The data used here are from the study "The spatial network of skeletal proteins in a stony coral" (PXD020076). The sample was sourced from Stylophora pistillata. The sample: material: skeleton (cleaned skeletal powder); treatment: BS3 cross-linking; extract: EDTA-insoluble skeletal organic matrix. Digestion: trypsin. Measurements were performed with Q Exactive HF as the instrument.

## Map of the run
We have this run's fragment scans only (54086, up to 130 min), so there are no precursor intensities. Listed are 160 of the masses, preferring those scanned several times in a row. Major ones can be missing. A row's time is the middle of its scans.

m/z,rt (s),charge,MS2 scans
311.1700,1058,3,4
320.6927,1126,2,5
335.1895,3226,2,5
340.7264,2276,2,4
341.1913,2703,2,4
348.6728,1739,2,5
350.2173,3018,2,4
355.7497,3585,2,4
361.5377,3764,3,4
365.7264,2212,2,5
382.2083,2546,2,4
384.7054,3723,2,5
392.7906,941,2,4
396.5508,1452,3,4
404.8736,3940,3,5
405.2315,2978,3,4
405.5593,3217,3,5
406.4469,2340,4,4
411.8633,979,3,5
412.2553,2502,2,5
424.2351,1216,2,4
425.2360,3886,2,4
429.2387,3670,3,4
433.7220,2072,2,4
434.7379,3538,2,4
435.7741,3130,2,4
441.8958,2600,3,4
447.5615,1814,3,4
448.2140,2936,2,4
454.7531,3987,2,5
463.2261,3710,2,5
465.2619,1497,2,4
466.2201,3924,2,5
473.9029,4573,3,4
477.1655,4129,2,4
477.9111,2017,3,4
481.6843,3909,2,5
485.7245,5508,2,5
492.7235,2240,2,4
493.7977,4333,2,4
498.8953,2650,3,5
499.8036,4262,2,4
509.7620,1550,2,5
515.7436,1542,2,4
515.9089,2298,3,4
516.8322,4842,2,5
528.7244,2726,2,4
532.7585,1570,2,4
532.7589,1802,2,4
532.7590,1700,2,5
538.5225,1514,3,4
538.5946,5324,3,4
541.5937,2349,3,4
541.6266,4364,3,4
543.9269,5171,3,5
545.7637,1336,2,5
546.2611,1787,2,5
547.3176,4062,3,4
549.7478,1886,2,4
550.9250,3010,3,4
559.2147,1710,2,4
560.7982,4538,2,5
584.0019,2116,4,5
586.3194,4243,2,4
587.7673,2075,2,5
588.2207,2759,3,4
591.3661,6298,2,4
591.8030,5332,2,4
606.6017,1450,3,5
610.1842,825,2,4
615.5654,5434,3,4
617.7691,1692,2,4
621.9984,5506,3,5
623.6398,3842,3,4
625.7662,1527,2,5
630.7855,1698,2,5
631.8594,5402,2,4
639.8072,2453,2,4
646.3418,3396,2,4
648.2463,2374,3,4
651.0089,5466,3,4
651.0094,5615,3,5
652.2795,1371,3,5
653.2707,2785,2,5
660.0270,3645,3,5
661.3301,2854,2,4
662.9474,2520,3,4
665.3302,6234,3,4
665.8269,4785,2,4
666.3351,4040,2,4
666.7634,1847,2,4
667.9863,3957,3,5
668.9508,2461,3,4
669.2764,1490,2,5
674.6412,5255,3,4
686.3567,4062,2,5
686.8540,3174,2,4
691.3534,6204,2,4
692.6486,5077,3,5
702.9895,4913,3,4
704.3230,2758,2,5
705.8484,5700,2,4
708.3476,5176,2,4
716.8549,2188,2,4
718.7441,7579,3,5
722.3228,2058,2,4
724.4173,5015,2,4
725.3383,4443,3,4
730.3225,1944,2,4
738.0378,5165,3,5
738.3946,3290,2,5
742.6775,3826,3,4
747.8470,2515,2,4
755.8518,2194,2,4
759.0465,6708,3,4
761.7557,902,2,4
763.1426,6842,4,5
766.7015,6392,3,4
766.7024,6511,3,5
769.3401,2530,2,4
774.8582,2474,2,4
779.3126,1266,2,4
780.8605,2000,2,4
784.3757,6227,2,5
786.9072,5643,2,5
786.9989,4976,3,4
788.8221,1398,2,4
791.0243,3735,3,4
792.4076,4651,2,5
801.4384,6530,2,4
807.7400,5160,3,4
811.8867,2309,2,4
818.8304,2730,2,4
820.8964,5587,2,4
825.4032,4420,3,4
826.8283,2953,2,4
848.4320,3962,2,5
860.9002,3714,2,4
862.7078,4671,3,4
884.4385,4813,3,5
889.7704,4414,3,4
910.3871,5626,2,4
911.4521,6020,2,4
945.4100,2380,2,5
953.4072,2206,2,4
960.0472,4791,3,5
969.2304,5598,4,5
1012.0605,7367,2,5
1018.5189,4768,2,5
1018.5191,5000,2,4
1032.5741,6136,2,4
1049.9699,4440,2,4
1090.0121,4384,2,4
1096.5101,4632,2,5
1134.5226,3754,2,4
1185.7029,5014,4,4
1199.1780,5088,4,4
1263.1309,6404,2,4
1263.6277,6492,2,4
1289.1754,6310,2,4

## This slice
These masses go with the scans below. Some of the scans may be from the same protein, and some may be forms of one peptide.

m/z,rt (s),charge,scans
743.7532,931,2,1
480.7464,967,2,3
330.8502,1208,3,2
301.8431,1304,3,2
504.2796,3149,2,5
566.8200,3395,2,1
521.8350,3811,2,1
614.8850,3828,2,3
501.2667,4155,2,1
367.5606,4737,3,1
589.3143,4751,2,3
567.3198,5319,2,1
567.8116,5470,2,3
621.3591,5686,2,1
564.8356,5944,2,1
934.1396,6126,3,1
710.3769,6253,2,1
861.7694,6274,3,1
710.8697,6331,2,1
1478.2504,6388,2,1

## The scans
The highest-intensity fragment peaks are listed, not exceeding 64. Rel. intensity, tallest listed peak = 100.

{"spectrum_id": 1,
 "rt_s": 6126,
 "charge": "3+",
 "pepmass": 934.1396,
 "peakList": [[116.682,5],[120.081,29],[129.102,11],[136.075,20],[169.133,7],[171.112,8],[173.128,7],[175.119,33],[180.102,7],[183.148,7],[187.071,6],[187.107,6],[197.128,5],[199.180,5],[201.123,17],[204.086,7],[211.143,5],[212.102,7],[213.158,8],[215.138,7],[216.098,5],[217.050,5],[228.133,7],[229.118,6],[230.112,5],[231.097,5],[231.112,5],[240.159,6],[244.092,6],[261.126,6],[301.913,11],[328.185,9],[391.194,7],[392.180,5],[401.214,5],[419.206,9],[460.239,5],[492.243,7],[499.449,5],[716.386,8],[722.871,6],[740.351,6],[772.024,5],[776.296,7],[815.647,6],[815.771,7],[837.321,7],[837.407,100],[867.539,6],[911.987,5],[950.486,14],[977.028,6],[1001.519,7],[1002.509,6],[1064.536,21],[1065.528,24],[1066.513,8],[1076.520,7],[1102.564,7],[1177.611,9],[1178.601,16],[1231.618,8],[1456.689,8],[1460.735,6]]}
Plausible peptides:
1) SEDGTNVVTVTQIDYLN(+0.98)IPTFTTDR - 0.65
2) SEDGTNVVTVTQIDYLNIPTFTTDR picked at isotope +1 - 0.20
3) other - 0.15
Matched peaks (best match): [(120.081, "immonium F"), (136.075, "immonium Y"), (173.128, "internal VT-CO"), (175.119, "y(1)"), (183.148, "internal IP-CO"), (201.123, "internal VT"), (211.143, "internal IP"), (212.102, "internal TQ-H2O"), (216.098, "internal TN"), (229.118, "internal ID"), (230.112, "internal TQ"), (391.194, "y(3)"), (392.180, "internal IDY"), (419.206, "y(7)(2+)"), (492.243, "y(4)"), (740.351, "y(6)"), (837.407, "y(7)"), (950.486, "y(8)"), (1065.528, "y(9)"), (1178.601, "y(10)"), (1456.689, "y(12)")]

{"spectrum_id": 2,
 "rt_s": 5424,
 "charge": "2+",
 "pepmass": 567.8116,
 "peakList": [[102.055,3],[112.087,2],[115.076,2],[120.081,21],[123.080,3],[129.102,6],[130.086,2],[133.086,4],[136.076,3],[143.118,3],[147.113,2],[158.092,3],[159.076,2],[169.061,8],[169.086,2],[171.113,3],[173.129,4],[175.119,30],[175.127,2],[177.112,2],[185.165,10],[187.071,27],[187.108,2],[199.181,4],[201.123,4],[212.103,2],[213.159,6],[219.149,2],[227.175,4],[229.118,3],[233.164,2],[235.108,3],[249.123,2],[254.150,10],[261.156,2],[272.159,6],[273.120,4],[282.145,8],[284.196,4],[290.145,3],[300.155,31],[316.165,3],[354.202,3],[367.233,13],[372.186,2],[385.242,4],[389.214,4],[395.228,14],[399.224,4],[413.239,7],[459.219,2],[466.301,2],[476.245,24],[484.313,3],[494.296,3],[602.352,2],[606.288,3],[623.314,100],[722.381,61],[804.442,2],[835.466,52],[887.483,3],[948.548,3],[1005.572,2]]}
Plausible peptides:
1) EGILVFSVN(+0.98)R - 0.99
Matched peaks: [(102.055, "a(1)"), (112.087, "immonium R-NH3"), (120.081, "immonium F"), (143.118, "internal GI-CO"), (158.092, "y(1)-NH3"), (159.076, "a(2)"), (169.061, "b(2)-H2O"), (171.113, "internal GI"), (175.119, "y(1)"), (185.165, "internal LV-CO"), (187.071, "b(2)"), (187.108, "internal SV"), (199.181, "internal IL-CO"), (213.159, "internal LV"), (227.175, "internal IL"), (235.108, "internal FS"), (272.159, "a(3)"), (273.120, "y(2)-NH3"), (282.145, "b(3)-H2O"), (284.196, "internal GIL"), (290.145, "y(2)"), (300.155, "b(3)"), (372.186, "y(3)-NH3"), (385.242, "a(4)"), (389.214, "y(3)"), (395.228, "b(4)-H2O"), (413.239, "b(4)"), (459.219, "y(4)-NH3"), (476.245, "y(4)"), (494.296, "b(5)-H2O"), (606.288, "y(5)-NH3"), (623.314, "y(5)"), (722.381, "y(6)"), (835.466, "y(7)"), (948.548, "y(8)"), (1005.572, "y(9)")]

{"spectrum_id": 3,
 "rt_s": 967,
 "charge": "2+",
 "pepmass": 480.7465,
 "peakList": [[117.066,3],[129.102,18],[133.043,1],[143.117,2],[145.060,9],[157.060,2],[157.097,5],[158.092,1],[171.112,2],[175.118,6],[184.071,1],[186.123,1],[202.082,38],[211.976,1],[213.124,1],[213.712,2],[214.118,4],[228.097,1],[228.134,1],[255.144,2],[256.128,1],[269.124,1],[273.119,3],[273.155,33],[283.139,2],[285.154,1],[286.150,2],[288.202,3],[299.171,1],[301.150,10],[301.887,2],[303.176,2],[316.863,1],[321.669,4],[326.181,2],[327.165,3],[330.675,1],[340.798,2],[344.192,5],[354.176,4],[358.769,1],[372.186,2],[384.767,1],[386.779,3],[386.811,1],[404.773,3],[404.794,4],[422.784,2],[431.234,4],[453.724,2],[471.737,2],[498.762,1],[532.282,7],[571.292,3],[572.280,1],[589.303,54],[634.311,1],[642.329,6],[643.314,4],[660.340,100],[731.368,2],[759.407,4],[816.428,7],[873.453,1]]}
Plausible peptides:
1) SGGVAGTQQR - 0.99
Matched peaks: [(117.066, "a(2)"), (129.102, "internal GV-CO"), (143.117, "internal VA-CO"), (145.060, "b(2)"), (157.097, "internal GV"), (158.092, "y(1)-NH3"), (171.112, "internal VA"), (175.118, "y(1)"), (184.071, "b(3)-H2O"), (202.082, "b(3)"), (214.118, "internal GGV"), (228.134, "internal GVA"), (273.155, "a(4)"), (283.139, "b(4)-H2O"), (285.154, "internal GGVA"), (286.150, "y(2)-NH3"), (301.150, "b(4)"), (303.176, "y(2)"), (321.669, "y(6)-H2O(2+)"), (330.675, "y(6)(2+)"), (344.192, "a(5)"), (354.176, "b(5)-H2O"), (372.186, "b(5)"), (431.234, "y(3)"), (471.737, "precursor-H2O(2+)"), (532.282, "y(4)"), (571.292, "y(5)-H2O"), (572.280, "y(5)-NH3"), (589.303, "y(5)"), (642.329, "y(6)-H2O"), (643.314, "y(6)-NH3"), (660.340, "y(6)"), (759.407, "y(7)"), (816.428, "y(8)"), (873.453, "y(9)")]

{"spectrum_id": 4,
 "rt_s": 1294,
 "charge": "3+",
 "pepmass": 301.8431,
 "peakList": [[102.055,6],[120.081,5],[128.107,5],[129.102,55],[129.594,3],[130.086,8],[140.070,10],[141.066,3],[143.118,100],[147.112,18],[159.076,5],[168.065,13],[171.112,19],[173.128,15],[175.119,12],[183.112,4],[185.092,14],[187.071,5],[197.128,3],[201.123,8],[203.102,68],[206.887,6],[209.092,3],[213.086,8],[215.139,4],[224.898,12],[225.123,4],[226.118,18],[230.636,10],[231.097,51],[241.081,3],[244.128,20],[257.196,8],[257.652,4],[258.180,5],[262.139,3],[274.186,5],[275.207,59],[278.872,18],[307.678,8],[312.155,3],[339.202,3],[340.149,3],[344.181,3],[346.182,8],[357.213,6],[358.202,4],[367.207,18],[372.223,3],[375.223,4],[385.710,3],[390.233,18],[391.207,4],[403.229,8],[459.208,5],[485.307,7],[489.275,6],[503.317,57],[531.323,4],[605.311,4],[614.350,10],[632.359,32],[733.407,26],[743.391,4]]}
Plausible peptides:
1) AVTELDKK - 0.99
Matched peaks: [(102.055, "immonium E"), (129.102, "y(1)-H2O"), (129.594, "y(2)-NH3(2+)"), (130.086, "y(1)-NH3"), (143.118, "a(2)"), (147.112, "y(1)"), (171.112, "b(2)"), (173.128, "internal VT-CO"), (183.112, "internal VT-H2O"), (201.123, "internal VT"), (203.102, "internal TE-CO"), (213.086, "internal TE-H2O"), (231.097, "internal TE"), (244.128, "internal DK"), (257.196, "y(2)-H2O"), (258.180, "y(2)-NH3"), (275.207, "y(2)"), (307.678, "y(5)-H2O(2+)"), (344.181, "internal TEL"), (357.213, "internal LDK"), (358.202, "y(6)-H2O(2+)"), (367.207, "y(6)(2+)"), (372.223, "y(3)-H2O"), (390.233, "y(3)"), (459.208, "internal TELD"), (485.307, "y(4)-H2O"), (503.317, "y(4)"), (614.350, "y(5)-H2O"), (632.359, "y(5)"), (733.407, "y(6)")]

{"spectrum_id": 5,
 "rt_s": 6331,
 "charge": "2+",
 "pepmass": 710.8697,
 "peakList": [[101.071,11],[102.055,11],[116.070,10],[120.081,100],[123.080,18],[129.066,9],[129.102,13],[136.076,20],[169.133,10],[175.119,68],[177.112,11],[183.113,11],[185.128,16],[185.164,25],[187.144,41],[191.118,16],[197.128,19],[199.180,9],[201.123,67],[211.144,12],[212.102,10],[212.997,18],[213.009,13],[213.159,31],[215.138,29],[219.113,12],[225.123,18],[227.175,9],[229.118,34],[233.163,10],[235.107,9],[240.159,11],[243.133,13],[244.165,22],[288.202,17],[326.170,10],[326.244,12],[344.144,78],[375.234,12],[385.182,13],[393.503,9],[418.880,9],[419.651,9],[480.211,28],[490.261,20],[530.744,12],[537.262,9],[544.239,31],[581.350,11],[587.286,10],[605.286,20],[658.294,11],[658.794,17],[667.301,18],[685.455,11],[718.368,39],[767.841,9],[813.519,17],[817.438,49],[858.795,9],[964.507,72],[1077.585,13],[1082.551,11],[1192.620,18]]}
Plausible peptides:
1) DLDIFVLDN(+0.98)SLR - 0.99
Matched peaks: [(120.081, "immonium F"), (175.119, "y(1)"), (185.164, "internal VL-CO"), (201.123, "a(2)"), (213.159, "internal VL"), (229.118, "b(2)"), (288.202, "y(2)"), (344.144, "b(3)"), (375.234, "y(3)"), (490.261, "y(4)"), (605.286, "y(5)"), (718.368, "y(6)"), (817.438, "y(7)"), (964.507, "y(8)"), (1077.585, "y(9)"), (1192.620, "y(10)")]

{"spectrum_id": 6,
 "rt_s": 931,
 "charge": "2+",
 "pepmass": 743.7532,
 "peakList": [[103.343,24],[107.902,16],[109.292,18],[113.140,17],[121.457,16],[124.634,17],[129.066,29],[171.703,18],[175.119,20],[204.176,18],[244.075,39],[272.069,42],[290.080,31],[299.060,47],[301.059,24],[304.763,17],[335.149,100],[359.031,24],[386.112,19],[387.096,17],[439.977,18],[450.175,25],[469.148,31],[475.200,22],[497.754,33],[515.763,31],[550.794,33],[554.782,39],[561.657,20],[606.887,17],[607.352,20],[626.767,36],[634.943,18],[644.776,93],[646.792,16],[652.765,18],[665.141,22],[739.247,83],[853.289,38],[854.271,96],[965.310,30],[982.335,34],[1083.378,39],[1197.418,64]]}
Plausible peptides:
1) EC(+57.02)NTQN(+0.98)C(+57.02)EDC(+57.02)R - 0.85
2) EC(+57.02)NTQ(+0.98)NC(+57.02)EDC(+57.02)R - 0.10
Matched peaks (best match): [(175.119, "y(1)"), (272.069, "b(2)-H2O"), (290.080, "b(2)"), (335.149, "y(2)"), (386.112, "b(3)-H2O"), (387.096, "b(3)-NH3"), (450.175, "y(3)"), (739.247, "y(5)"), (854.271, "y(6)"), (965.310, "y(7)-NH3"), (982.335, "y(7)"), (1083.378, "y(8)"), (1197.418, "y(9)")]

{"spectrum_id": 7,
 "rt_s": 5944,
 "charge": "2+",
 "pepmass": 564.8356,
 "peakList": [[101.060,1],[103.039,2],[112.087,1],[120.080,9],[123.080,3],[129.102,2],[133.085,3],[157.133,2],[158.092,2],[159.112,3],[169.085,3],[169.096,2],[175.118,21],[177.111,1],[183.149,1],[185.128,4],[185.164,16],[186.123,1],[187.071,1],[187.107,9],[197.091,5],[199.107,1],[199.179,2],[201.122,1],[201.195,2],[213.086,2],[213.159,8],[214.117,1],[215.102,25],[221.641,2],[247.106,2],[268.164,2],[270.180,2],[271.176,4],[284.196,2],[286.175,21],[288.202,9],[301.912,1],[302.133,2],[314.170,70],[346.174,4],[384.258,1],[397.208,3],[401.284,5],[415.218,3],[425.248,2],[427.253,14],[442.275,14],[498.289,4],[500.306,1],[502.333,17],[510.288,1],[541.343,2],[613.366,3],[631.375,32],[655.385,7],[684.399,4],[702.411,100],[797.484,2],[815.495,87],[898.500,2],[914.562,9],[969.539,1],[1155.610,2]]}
Plausible peptides:
1) (+27.99)-SVVIAETIIR - 0.85
2) S(+27.99)VVIAETIIR - 0.05
Matched peaks (best match): [(112.087, "immonium R-NH3"), (157.133, "internal IA-CO"), (158.092, "y(1)-NH3"), (175.118, "y(1)"), (185.128, "internal IA"), (185.164, "internal VI-CO"), (187.107, "a(2)"), (197.091, "b(2)-H2O"), (213.159, "internal VI"), (215.102, "b(2)"), (271.176, "y(2)-NH3"), (284.196, "internal VIA"), (286.175, "a(3)"), (288.202, "y(2)"), (302.133, "internal AET"), (314.170, "b(3)"), (384.258, "y(3)-NH3"), (401.284, "y(3)"), (415.218, "internal IAET"), (427.253, "b(4)"), (498.289, "b(5)"), (502.333, "y(4)"), (613.366, "y(5)-H2O"), (631.375, "y(5)"), (684.399, "y(6)-H2O"), (702.411, "y(6)"), (797.484, "y(7)-H2O"), (815.495, "y(7)"), (914.562, "y(8)")]

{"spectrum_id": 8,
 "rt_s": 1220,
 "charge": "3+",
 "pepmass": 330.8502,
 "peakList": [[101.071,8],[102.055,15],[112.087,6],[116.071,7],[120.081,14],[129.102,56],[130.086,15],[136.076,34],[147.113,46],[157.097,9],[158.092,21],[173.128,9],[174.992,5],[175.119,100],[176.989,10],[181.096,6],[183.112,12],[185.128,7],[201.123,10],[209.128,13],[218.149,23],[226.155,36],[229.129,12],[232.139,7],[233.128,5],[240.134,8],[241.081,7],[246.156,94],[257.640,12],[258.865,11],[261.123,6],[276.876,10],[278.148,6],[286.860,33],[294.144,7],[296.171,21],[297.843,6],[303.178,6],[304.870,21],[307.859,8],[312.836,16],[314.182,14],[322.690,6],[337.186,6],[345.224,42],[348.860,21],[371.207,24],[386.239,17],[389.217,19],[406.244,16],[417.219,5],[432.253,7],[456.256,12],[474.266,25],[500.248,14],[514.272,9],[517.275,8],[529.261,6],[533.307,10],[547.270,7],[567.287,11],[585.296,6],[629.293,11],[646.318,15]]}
Plausible peptides:
1) KPYQEVAR - 0.99
Matched peaks: [(101.071, "immonium Q"), (102.055, "immonium E"), (112.087, "immonium R-NH3"), (136.076, "immonium Y"), (158.092, "y(1)-NH3"), (175.119, "y(1)"), (209.128, "b(2)-NH3"), (226.155, "b(2)"), (229.129, "y(2)-NH3"), (233.128, "internal PY-CO"), (246.156, "y(2)"), (261.123, "internal PY"), (345.224, "y(3)"), (371.207, "b(3)-H2O"), (389.217, "b(3)"), (456.256, "y(4)-H2O"), (474.266, "y(4)"), (500.248, "b(4)-NH3"), (517.275, "b(4)"), (585.296, "y(5)-NH3"), (629.293, "b(5)-NH3"), (646.318, "b(5)")]

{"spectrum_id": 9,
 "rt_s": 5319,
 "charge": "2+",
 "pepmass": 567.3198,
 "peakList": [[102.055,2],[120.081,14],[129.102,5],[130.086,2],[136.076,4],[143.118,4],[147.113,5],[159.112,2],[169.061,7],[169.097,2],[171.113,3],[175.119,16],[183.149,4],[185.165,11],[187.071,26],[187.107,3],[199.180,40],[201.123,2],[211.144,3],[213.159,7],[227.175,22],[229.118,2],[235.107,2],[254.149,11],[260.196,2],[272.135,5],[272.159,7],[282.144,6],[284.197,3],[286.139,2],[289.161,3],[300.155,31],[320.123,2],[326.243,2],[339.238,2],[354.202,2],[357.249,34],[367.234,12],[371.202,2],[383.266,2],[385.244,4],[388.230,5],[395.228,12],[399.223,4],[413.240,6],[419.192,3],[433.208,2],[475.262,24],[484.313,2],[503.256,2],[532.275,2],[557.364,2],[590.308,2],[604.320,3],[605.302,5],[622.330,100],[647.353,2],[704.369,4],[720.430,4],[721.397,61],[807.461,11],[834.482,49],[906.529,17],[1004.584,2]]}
Against scan 2, this peptide measures about 0.98 Da lighter. The peaks in common include that scan's b(2), b(3), b(4) and y(1). Shifted by that mass: that scan's y(2) to 289.161, y(3) to 388.230, y(4) to 475.262, y(5) to 622.330, y(6) to 721.397.
Plausible peptides:
1) EGILVFSVNR - 0.99
Matched peaks: [(102.055, "a(1)"), (120.081, "immonium F"), (143.118, "internal GI-CO"), (159.112, "internal SV-CO"), (169.061, "b(2)-H2O"), (169.097, "internal SV-H2O"), (171.113, "internal GI"), (175.119, "y(1)"), (185.165, "internal LV-CO"), (187.071, "b(2)"), (187.107, "internal SV"), (199.180, "internal IL-CO"), (213.159, "internal LV"), (227.175, "internal IL"), (235.107, "internal FS"), (272.135, "y(2)-NH3"), (272.159, "a(3)"), (282.144, "b(3)-H2O"), (284.197, "internal GIL"), (289.161, "y(2)"), (300.155, "b(3)"), (326.243, "internal ILV"), (371.202, "y(3)-NH3"), (383.266, "internal GILV"), (385.244, "a(4)"), (388.230, "y(3)"), (395.228, "b(4)-H2O"), (413.240, "b(4)"), (475.262, "y(4)"), (604.320, "y(5)-H2O"), (605.302, "y(5)-NH3"), (622.330, "y(5)"), (704.369, "y(6)-NH3"), (721.397, "y(6)"), (834.482, "y(7)"), (1004.584, "y(9)")]

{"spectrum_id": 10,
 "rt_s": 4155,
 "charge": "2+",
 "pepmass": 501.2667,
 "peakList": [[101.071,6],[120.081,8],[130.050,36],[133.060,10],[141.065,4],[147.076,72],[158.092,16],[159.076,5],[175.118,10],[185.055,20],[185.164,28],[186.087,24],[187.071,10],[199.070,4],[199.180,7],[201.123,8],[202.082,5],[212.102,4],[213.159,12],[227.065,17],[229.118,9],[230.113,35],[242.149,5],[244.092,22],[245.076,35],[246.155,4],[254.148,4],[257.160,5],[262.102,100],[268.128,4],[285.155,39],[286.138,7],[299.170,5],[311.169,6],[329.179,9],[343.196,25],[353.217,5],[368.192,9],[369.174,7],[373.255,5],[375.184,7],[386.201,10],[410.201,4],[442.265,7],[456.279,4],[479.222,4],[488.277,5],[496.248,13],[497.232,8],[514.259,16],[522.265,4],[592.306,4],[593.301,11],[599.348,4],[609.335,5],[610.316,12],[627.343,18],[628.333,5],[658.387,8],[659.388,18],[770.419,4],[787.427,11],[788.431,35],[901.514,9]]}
Plausible peptides:
1) NAVTQIIDQ - 0.99
Matched peaks: [(101.071, "immonium Q"), (130.050, "y(1)-NH3"), (147.076, "y(1)"), (158.092, "a(2)"), (186.087, "b(2)"), (201.123, "internal VT"), (212.102, "internal TQ-H2O"), (229.118, "internal ID"), (230.113, "internal TQ"), (242.149, "internal QI"), (244.092, "y(2)-H2O"), (245.076, "y(2)-NH3"), (257.160, "a(3)"), (262.102, "y(2)"), (268.128, "b(3)-NH3"), (285.155, "b(3)"), (311.169, "internal VTQ-H2O"), (329.179, "internal VTQ"), (343.196, "internal TQI"), (368.192, "b(4)-H2O"), (369.174, "b(4)-NH3"), (375.184, "y(3)"), (386.201, "b(4)"), (442.265, "internal VTQI"), (456.279, "internal TQII"), (496.248, "b(5)-H2O"), (497.232, "b(5)-NH3"), (514.259, "b(5)"), (599.348, "a(6)"), (609.335, "b(6)-H2O"), (610.316, "b(6)-NH3"), (627.343, "b(6)")]

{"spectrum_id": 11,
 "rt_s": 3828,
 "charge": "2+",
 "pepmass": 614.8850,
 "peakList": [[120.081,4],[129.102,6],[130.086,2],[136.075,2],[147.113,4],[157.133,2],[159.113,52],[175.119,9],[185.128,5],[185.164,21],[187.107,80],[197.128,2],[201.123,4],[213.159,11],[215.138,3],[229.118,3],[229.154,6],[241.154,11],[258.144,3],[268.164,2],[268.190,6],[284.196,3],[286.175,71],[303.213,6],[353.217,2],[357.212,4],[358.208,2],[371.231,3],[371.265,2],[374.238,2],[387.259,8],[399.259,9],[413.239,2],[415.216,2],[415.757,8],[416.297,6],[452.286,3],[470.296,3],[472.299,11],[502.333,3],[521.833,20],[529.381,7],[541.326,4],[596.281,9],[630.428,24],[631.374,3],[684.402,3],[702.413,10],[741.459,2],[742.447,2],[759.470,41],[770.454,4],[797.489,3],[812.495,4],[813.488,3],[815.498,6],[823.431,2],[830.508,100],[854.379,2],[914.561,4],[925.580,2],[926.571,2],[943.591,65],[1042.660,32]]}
Plausible peptides:
1) SVVIAETIIRK - 0.99
Matched peaks: [(129.102, "y(1)-H2O"), (130.086, "y(1)-NH3"), (147.113, "y(1)"), (157.133, "internal IA-CO"), (159.113, "a(2)"), (185.128, "internal IA"), (185.164, "internal VI-CO"), (187.107, "b(2)"), (197.128, "internal TI-H2O"), (213.159, "internal VI"), (215.138, "internal TI"), (268.164, "b(3)-H2O"), (284.196, "internal VIA"), (286.175, "b(3)"), (303.213, "y(2)"), (371.231, "y(6)-H2O(2+)"), (371.265, "a(4)"), (399.259, "b(4)"), (413.239, "internal VIAE"), (415.216, "internal IAET"), (415.757, "y(7)(2+)"), (416.297, "y(3)"), (452.286, "b(5)-H2O"), (470.296, "b(5)"), (472.299, "y(8)(2+)"), (521.833, "y(9)(2+)"), (529.381, "y(4)"), (630.428, "y(5)"), (741.459, "y(6)-H2O"), (742.447, "y(6)-NH3"), (759.470, "y(6)"), (812.495, "y(7)-H2O"), (830.508, "y(7)"), (925.580, "y(8)-H2O"), (943.591, "y(8)"), (1042.660, "y(9)")]

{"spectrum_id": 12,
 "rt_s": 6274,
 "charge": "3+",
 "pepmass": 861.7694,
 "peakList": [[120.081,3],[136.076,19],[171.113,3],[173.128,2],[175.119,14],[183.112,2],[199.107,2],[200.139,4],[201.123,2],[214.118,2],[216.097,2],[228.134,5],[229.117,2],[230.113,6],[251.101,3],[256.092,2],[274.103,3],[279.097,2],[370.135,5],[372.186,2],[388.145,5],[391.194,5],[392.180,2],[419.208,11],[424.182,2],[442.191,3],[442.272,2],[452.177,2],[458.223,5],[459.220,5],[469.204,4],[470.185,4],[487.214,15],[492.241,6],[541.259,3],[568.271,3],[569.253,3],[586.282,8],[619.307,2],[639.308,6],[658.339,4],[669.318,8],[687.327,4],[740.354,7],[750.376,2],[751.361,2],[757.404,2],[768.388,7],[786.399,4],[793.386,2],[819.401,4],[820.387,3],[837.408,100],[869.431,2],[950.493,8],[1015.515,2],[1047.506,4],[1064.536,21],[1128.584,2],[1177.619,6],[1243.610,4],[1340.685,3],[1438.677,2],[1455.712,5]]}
Plausible peptides:
1) DGTNVVTVTQIDYLNIPTFTTDR - 0.99
Matched peaks: [(120.081, "immonium F"), (136.076, "immonium Y"), (171.113, "internal PT-CO"), (173.128, "internal VT-CO"), (175.119, "y(1)"), (183.112, "internal VT-H2O"), (199.107, "internal PT"), (200.139, "internal LN-CO"), (201.123, "internal VT"), (214.118, "internal NV"), (216.097, "internal TN"), (228.134, "internal LN"), (229.117, "internal ID"), (230.113, "internal TQ"), (251.101, "internal DY-CO"), (256.092, "b(3)-H2O"), (274.103, "b(3)"), (279.097, "internal DY"), (370.135, "b(4)-H2O"), (372.186, "internal GTNV"), (388.145, "b(4)"), (391.194, "y(3)"), (392.180, "internal IDY"), (419.208, "y(7)(2+)"), (458.223, "internal TQID"), (459.220, "a(5)"), (469.204, "b(5)-H2O"), (470.185, "b(5)-NH3"), (487.214, "b(5)"), (492.241, "y(4)"), (568.271, "b(6)-H2O"), (569.253, "b(6)-NH3"), (586.282, "b(6)"), (639.308, "y(5)"), (669.318, "b(7)-H2O"), (687.327, "b(7)"), (740.354, "y(6)"), (768.388, "b(8)-H2O"), (786.399, "b(8)"), (819.401, "y(7)-H2O"), (820.387, "y(7)-NH3"), (837.408, "y(7)"), (869.431, "b(9)-H2O"), (950.493, "y(8)"), (1047.506, "y(9)-NH3"), (1064.536, "y(9)"), (1128.584, "b(11)"), (1177.619, "y(10)"), (1243.610, "b(12)"), (1340.685, "y(11)"), (1438.677, "y(12)-NH3"), (1455.712, "y(12)")]

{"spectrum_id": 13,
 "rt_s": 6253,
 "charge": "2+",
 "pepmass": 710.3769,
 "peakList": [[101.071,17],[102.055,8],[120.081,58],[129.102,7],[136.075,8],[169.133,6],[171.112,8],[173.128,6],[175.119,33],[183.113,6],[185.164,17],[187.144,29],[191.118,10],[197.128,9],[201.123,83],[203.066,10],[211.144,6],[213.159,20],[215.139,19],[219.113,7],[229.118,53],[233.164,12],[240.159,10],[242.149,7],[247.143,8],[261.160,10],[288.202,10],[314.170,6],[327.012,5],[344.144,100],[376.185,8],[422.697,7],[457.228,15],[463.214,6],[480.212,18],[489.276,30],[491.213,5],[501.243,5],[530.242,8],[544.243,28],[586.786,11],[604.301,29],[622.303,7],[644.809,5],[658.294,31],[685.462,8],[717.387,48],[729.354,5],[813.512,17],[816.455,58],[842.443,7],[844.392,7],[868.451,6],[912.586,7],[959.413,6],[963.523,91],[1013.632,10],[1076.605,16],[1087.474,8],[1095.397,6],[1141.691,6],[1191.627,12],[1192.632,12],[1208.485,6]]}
Against scan 5, this peptide measures about 0.99 Da lighter. Shared peaks include scan 5's b(2), b(3), y(1) and y(2). Shifted by that mass: scan 5's y(4) to 489.276, y(6) to 717.387, y(8) to 963.523, y(9) to 1076.605, y(10) to 1191.627.
Plausible peptides:
1) DLDIFVLDNSLR - 0.99
Matched peaks: [(120.081, "immonium F"), (175.119, "y(1)"), (185.164, "internal VL-CO"), (201.123, "a(2)"), (213.159, "internal VL"), (229.118, "b(2)"), (233.164, "internal IF-CO"), (247.143, "internal FV"), (261.160, "internal IF"), (288.202, "y(2)"), (344.144, "b(3)"), (376.185, "internal DIF"), (457.228, "b(4)"), (489.276, "y(4)"), (604.301, "b(5)"), (717.387, "y(6)"), (816.455, "b(7)"), (963.523, "y(8)"), (1076.605, "y(9)"), (1191.627, "y(10)"), (1192.632, "y(10)+i")]

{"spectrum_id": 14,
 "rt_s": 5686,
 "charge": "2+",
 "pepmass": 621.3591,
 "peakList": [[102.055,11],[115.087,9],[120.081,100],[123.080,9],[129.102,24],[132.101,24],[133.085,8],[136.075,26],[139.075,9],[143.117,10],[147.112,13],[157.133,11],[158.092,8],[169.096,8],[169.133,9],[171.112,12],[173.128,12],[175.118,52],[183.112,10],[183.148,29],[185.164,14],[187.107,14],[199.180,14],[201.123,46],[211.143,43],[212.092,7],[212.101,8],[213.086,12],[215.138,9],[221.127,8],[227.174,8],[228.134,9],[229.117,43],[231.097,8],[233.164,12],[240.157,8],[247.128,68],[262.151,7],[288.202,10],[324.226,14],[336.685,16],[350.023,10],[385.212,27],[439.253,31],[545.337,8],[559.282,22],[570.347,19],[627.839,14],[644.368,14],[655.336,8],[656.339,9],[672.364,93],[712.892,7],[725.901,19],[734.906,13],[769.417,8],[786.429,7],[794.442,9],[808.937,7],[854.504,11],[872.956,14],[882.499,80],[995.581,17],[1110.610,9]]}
Plausible peptides:
1) KASSANIPLIDL - 0.99
Matched peaks: [(132.101, "y(1)"), (183.112, "b(2)-NH3"), (229.117, "y(2)-H2O"), (247.128, "y(2)"), (324.226, "internal IPL"), (336.685, "b(7)(2+)"), (385.212, "b(8)(2+)"), (439.253, "internal PLID"), (559.282, "b(6)"), (570.347, "y(5)"), (644.368, "a(7)"), (655.336, "b(7)-NH3"), (672.364, "b(7)"), (769.417, "b(8)"), (854.504, "a(9)"), (882.499, "b(9)"), (995.581, "b(10)"), (1110.610, "b(11)")]

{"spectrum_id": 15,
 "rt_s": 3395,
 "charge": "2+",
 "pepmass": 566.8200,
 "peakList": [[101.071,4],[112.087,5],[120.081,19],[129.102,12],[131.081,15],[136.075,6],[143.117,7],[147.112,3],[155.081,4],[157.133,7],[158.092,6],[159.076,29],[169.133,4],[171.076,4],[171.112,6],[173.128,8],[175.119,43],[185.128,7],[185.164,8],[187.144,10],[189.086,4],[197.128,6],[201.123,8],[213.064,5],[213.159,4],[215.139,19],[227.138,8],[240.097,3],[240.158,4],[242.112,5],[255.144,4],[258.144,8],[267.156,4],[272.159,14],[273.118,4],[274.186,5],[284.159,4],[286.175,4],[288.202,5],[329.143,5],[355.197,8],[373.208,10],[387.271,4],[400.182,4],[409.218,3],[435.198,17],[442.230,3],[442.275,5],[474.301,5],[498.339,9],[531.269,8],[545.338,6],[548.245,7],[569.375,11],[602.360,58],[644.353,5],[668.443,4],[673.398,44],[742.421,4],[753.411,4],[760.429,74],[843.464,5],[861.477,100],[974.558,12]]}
Plausible peptides:
1) SAITSAGASLVR - 0.99
Matched peaks: [(112.087, "immonium R-NH3"), (131.081, "a(2)"), (157.133, "internal AI-CO"), (158.092, "y(1)-NH3"), (159.076, "b(2)"), (171.076, "internal TS-H2O"), (173.128, "internal SL-CO"), (175.119, "y(1)"), (185.128, "internal AI"), (185.164, "internal LV-CO"), (187.144, "internal IT-CO"), (189.086, "internal TS"), (197.128, "internal IT-H2O"), (201.123, "internal SL"), (213.159, "internal LV"), (215.139, "internal IT"), (272.159, "b(3)"), (274.186, "y(2)"), (286.175, "internal AIT"), (355.197, "b(4)-H2O"), (373.208, "b(4)"), (387.271, "y(3)"), (442.230, "b(5)-H2O"), (474.301, "y(4)"), (545.338, "y(5)"), (602.360, "y(6)"), (673.398, "y(7)"), (742.421, "y(8)-H2O"), (760.429, "y(8)"), (843.464, "y(9)-H2O"), (861.477, "y(9)"), (974.558, "y(10)")]

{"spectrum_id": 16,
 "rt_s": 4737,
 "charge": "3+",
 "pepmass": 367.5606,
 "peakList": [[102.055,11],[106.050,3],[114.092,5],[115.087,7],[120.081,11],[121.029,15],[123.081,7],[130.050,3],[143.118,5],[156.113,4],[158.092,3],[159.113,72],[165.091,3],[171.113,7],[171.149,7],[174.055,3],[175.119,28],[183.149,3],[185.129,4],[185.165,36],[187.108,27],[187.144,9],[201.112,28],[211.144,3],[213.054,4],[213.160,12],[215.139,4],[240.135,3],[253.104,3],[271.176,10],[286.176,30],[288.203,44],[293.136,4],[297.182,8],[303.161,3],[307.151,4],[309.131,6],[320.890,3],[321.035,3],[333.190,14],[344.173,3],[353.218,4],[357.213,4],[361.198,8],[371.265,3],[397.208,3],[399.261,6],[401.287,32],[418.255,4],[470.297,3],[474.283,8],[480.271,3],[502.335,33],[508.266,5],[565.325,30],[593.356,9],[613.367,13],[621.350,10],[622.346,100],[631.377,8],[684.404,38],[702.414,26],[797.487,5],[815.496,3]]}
Against scan 7, this peptide measures about 28.00 Da lighter. The peaks in common include that scan's y(1), y(2), y(3), y(4), y(5), y(6) and y(7). Shifted by that mass: that scan's b(2) to 187.108, b(3) to 286.176, b(4) to 399.261, b(5) to 470.297.
Plausible peptides:
1) SVVIAETIIR - 0.99
Matched peaks: [(102.055, "immonium E"), (158.092, "y(1)-NH3"), (159.113, "a(2)"), (175.119, "y(1)"), (185.129, "internal IA"), (185.165, "internal VI-CO"), (187.108, "b(2)"), (187.144, "internal TI-CO"), (213.160, "internal VI"), (215.139, "internal TI"), (271.176, "y(2)-NH3"), (286.176, "b(3)"), (288.203, "y(2)"), (371.265, "a(4)"), (399.261, "b(4)"), (401.287, "y(3)"), (470.297, "b(5)"), (502.335, "y(4)"), (613.367, "y(5)-H2O"), (631.377, "y(5)"), (684.404, "y(6)-H2O"), (702.414, "y(6)"), (797.487, "y(7)-H2O"), (815.496, "y(7)")]

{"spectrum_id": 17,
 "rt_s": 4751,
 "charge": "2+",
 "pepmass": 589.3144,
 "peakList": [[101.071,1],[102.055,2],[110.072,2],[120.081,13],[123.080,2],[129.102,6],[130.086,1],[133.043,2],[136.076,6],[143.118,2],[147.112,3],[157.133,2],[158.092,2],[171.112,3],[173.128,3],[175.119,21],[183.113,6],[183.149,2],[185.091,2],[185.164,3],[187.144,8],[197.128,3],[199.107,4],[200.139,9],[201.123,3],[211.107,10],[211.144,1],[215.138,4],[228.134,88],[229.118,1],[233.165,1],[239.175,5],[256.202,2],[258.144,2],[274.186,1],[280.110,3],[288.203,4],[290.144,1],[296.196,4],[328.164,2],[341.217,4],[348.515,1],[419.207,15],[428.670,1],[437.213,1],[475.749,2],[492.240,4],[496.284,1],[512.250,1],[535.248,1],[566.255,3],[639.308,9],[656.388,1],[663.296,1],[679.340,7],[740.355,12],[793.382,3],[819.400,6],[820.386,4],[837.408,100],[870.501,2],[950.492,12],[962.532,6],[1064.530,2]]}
Against scan 12, this peptide measures about 1405.67 Da lighter. Shared peaks include scan 12's y(1), y(4), y(5), y(6), y(7), y(7)(2+), y(8) and y(9).
Plausible peptides:
1) LNIPTFTTDR - 0.99
Matched peaks: [(120.081, "immonium F"), (158.092, "y(1)-NH3"), (171.112, "internal PT-CO"), (175.119, "y(1)"), (183.149, "internal IP-CO"), (199.107, "internal PT"), (200.139, "a(2)"), (211.107, "b(2)-NH3"), (211.144, "internal IP"), (228.134, "b(2)"), (290.144, "y(2)"), (341.217, "b(3)"), (419.207, "y(7)(2+)"), (475.749, "y(8)(2+)"), (492.240, "y(4)"), (639.308, "y(5)"), (663.296, "internal PTFTTD"), (740.355, "y(6)"), (819.400, "y(7)-H2O"), (820.386, "y(7)-NH3"), (837.408, "y(7)"), (950.492, "y(8)"), (1064.530, "y(9)")]

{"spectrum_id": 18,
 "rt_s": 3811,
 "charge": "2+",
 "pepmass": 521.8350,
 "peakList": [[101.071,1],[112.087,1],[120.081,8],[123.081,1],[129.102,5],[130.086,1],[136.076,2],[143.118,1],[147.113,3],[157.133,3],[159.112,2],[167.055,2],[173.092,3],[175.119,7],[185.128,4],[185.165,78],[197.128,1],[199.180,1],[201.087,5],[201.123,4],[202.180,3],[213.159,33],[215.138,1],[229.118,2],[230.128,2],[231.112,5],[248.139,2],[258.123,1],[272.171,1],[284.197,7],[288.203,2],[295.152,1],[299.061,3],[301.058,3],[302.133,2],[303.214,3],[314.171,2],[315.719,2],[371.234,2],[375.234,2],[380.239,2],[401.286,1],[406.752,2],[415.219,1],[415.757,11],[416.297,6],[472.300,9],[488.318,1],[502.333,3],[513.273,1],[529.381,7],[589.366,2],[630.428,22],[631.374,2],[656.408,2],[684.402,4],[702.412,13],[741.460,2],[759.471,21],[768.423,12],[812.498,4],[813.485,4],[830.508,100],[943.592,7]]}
Against scan 11, the neutral mass is about 186.10 Da lighter. Shared peaks include scan 11's y(3), y(4), y(5), y(6), y(7), y(7)(2+), y(8) and y(8)(2+). Moved by the same mass: scan 11's b(4) to 213.159 (b(2) here), b(5) to 284.197 (b(3) here).
Plausible peptides:
1) VIAETIIRK - 0.99
Matched peaks: [(112.087, "immonium R-NH3"), (129.102, "y(1)-H2O"), (130.086, "y(1)-NH3"), (147.113, "y(1)"), (157.133, "internal IA-CO"), (173.092, "internal AE-CO"), (185.128, "internal IA"), (185.165, "a(2)"), (197.128, "internal TI-H2O"), (201.087, "internal AE"), (213.159, "b(2)"), (215.138, "internal TI"), (284.197, "b(3)"), (302.133, "internal AET"), (303.214, "y(2)"), (314.171, "internal IAE"), (315.719, "y(5)(2+)"), (371.234, "y(6)-H2O(2+)"), (380.239, "y(6)(2+)"), (406.752, "y(7)-H2O(2+)"), (415.219, "internal IAET"), (415.757, "y(7)(2+)"), (416.297, "y(3)"), (472.300, "y(8)(2+)"), (529.381, "y(4)"), (630.428, "y(5)"), (741.460, "y(6)-H2O"), (759.471, "y(6)"), (812.498, "y(7)-H2O"), (813.485, "y(7)-NH3"), (830.508, "y(7)"), (943.592, "y(8)")]

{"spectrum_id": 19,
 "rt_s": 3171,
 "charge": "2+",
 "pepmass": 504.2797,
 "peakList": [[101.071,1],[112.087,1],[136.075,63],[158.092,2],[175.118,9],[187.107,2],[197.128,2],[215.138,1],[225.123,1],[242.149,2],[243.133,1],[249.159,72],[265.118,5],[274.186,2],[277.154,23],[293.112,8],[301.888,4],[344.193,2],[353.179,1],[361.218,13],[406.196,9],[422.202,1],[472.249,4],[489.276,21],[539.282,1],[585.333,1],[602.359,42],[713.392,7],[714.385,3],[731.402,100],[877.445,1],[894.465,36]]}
Plausible peptides:
1) LYELQSVR - 0.50
2) IYELQSVR - 0.50
Matched peaks (best match): [(101.071, "immonium Q"), (112.087, "immonium R-NH3"), (136.075, "immonium Y"), (158.092, "y(1)-NH3"), (175.118, "y(1)"), (187.107, "internal SV"), (215.138, "internal EL-CO"), (225.123, "internal EL-H2O"), (242.149, "internal LQ"), (243.133, "internal EL"), (249.159, "a(2)"), (265.118, "internal YE-CO"), (274.186, "y(2)"), (277.154, "b(2)"), (293.112, "internal YE"), (344.193, "y(3)-NH3"), (361.218, "y(3)"), (406.196, "b(3)"), (472.249, "y(4)-NH3"), (489.276, "y(4)"), (585.333, "y(5)-NH3"), (602.359, "y(5)"), (713.392, "y(6)-H2O"), (731.402, "y(6)"), (877.445, "y(7)-NH3"), (894.465, "y(7)")]

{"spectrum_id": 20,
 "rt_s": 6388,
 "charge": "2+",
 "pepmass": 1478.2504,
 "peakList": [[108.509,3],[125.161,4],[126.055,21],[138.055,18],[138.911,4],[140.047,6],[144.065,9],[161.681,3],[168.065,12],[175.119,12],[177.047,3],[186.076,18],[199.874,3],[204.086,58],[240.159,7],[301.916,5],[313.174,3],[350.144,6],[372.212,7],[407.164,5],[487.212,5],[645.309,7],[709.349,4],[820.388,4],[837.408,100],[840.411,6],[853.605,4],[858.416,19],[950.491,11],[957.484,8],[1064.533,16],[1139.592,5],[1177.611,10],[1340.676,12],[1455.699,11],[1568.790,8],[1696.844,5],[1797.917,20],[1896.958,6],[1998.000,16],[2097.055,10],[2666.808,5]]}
Against scan 12, the neutral mass is about 372.20 Da heavier. Shared peaks include that scan's y(1), y(7), y(8), y(9), y(10), y(11) and y(12).
Plausible peptides:
1) RSEDGTNVVTVTQIDYLNIPTFTTDR - 0.90
Matched peaks: [(175.119, "y(1)"), (820.388, "y(7)-NH3"), (837.408, "y(7)"), (840.411, "y(14)-NH3(2+)"), (950.491, "y(8)"), (1064.533, "y(9)"), (1177.611, "y(10)"), (1340.676, "y(11)"), (1455.699, "y(12)"), (1568.790, "y(13)"), (1696.844, "y(14)"), (1797.917, "y(15)"), (1896.958, "y(16)"), (1998.000, "y(17)"), (2097.055, "y(18)")]

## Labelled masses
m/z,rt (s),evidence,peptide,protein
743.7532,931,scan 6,EC(+57.02)NTQN(+0.98)C(+57.02)EDC(+57.02)R (site uncertain),HMCN1
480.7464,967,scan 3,SGGVAGTQQR,HMCN1
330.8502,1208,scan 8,KPYQEVAR,HMCN1
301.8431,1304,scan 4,AVTELDKK,HMCN1
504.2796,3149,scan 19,LYELQSVR (I or L uncertain),HMCN1
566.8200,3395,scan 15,SAITSAGASLVR,HMCN1
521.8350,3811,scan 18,VIAETIIRK,HMCN1
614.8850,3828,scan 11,SVVIAETIIRK,HMCN1
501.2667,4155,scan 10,NAVTQIIDQ,HMCN1
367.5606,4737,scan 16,SVVIAETIIR,HMCN1
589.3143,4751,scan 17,LNIPTFTTDR,HMCN1
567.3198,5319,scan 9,EGILVFSVNR,HMCN1
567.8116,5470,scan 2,EGILVFSVN(+0.98)R,HMCN1
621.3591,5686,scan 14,KASSANIPLIDL,HMCN1
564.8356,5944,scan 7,(+27.99)-SVVIAETIIR (site uncertain),HMCN1
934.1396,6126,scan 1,SEDGTNVVTVTQIDYLN(+0.98)IPTFTTDR (uncertain),HMCN1
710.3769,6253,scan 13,DLDIFVLDNSLR,EF-hand domain-containing protein (A0A2B4SRV3)
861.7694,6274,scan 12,DGTNVVTVTQIDYLNIPTFTTDR,HMCN1
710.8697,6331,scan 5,DLDIFVLDN(+0.98)SLR,EF-hand domain-containing protein (A0A2B4SRV3)
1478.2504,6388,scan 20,RSEDGTNVVTVTQIDYLNIPTFTTDR,HMCN1

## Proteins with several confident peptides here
- Scans 1, 2, 3, 4, 6, 7, 8, 9, 10, 11, 12, 14, 15, 16, 17, 18, 19 and 20: 16 peptides of Hemicentin-1 (HMCN1, A0A2B4SKM3). These scans cover residues 759-827, 847-855, 914-921, 946-953, 988-995, 1025-1034 and 1054-1064 of its 1532 residues.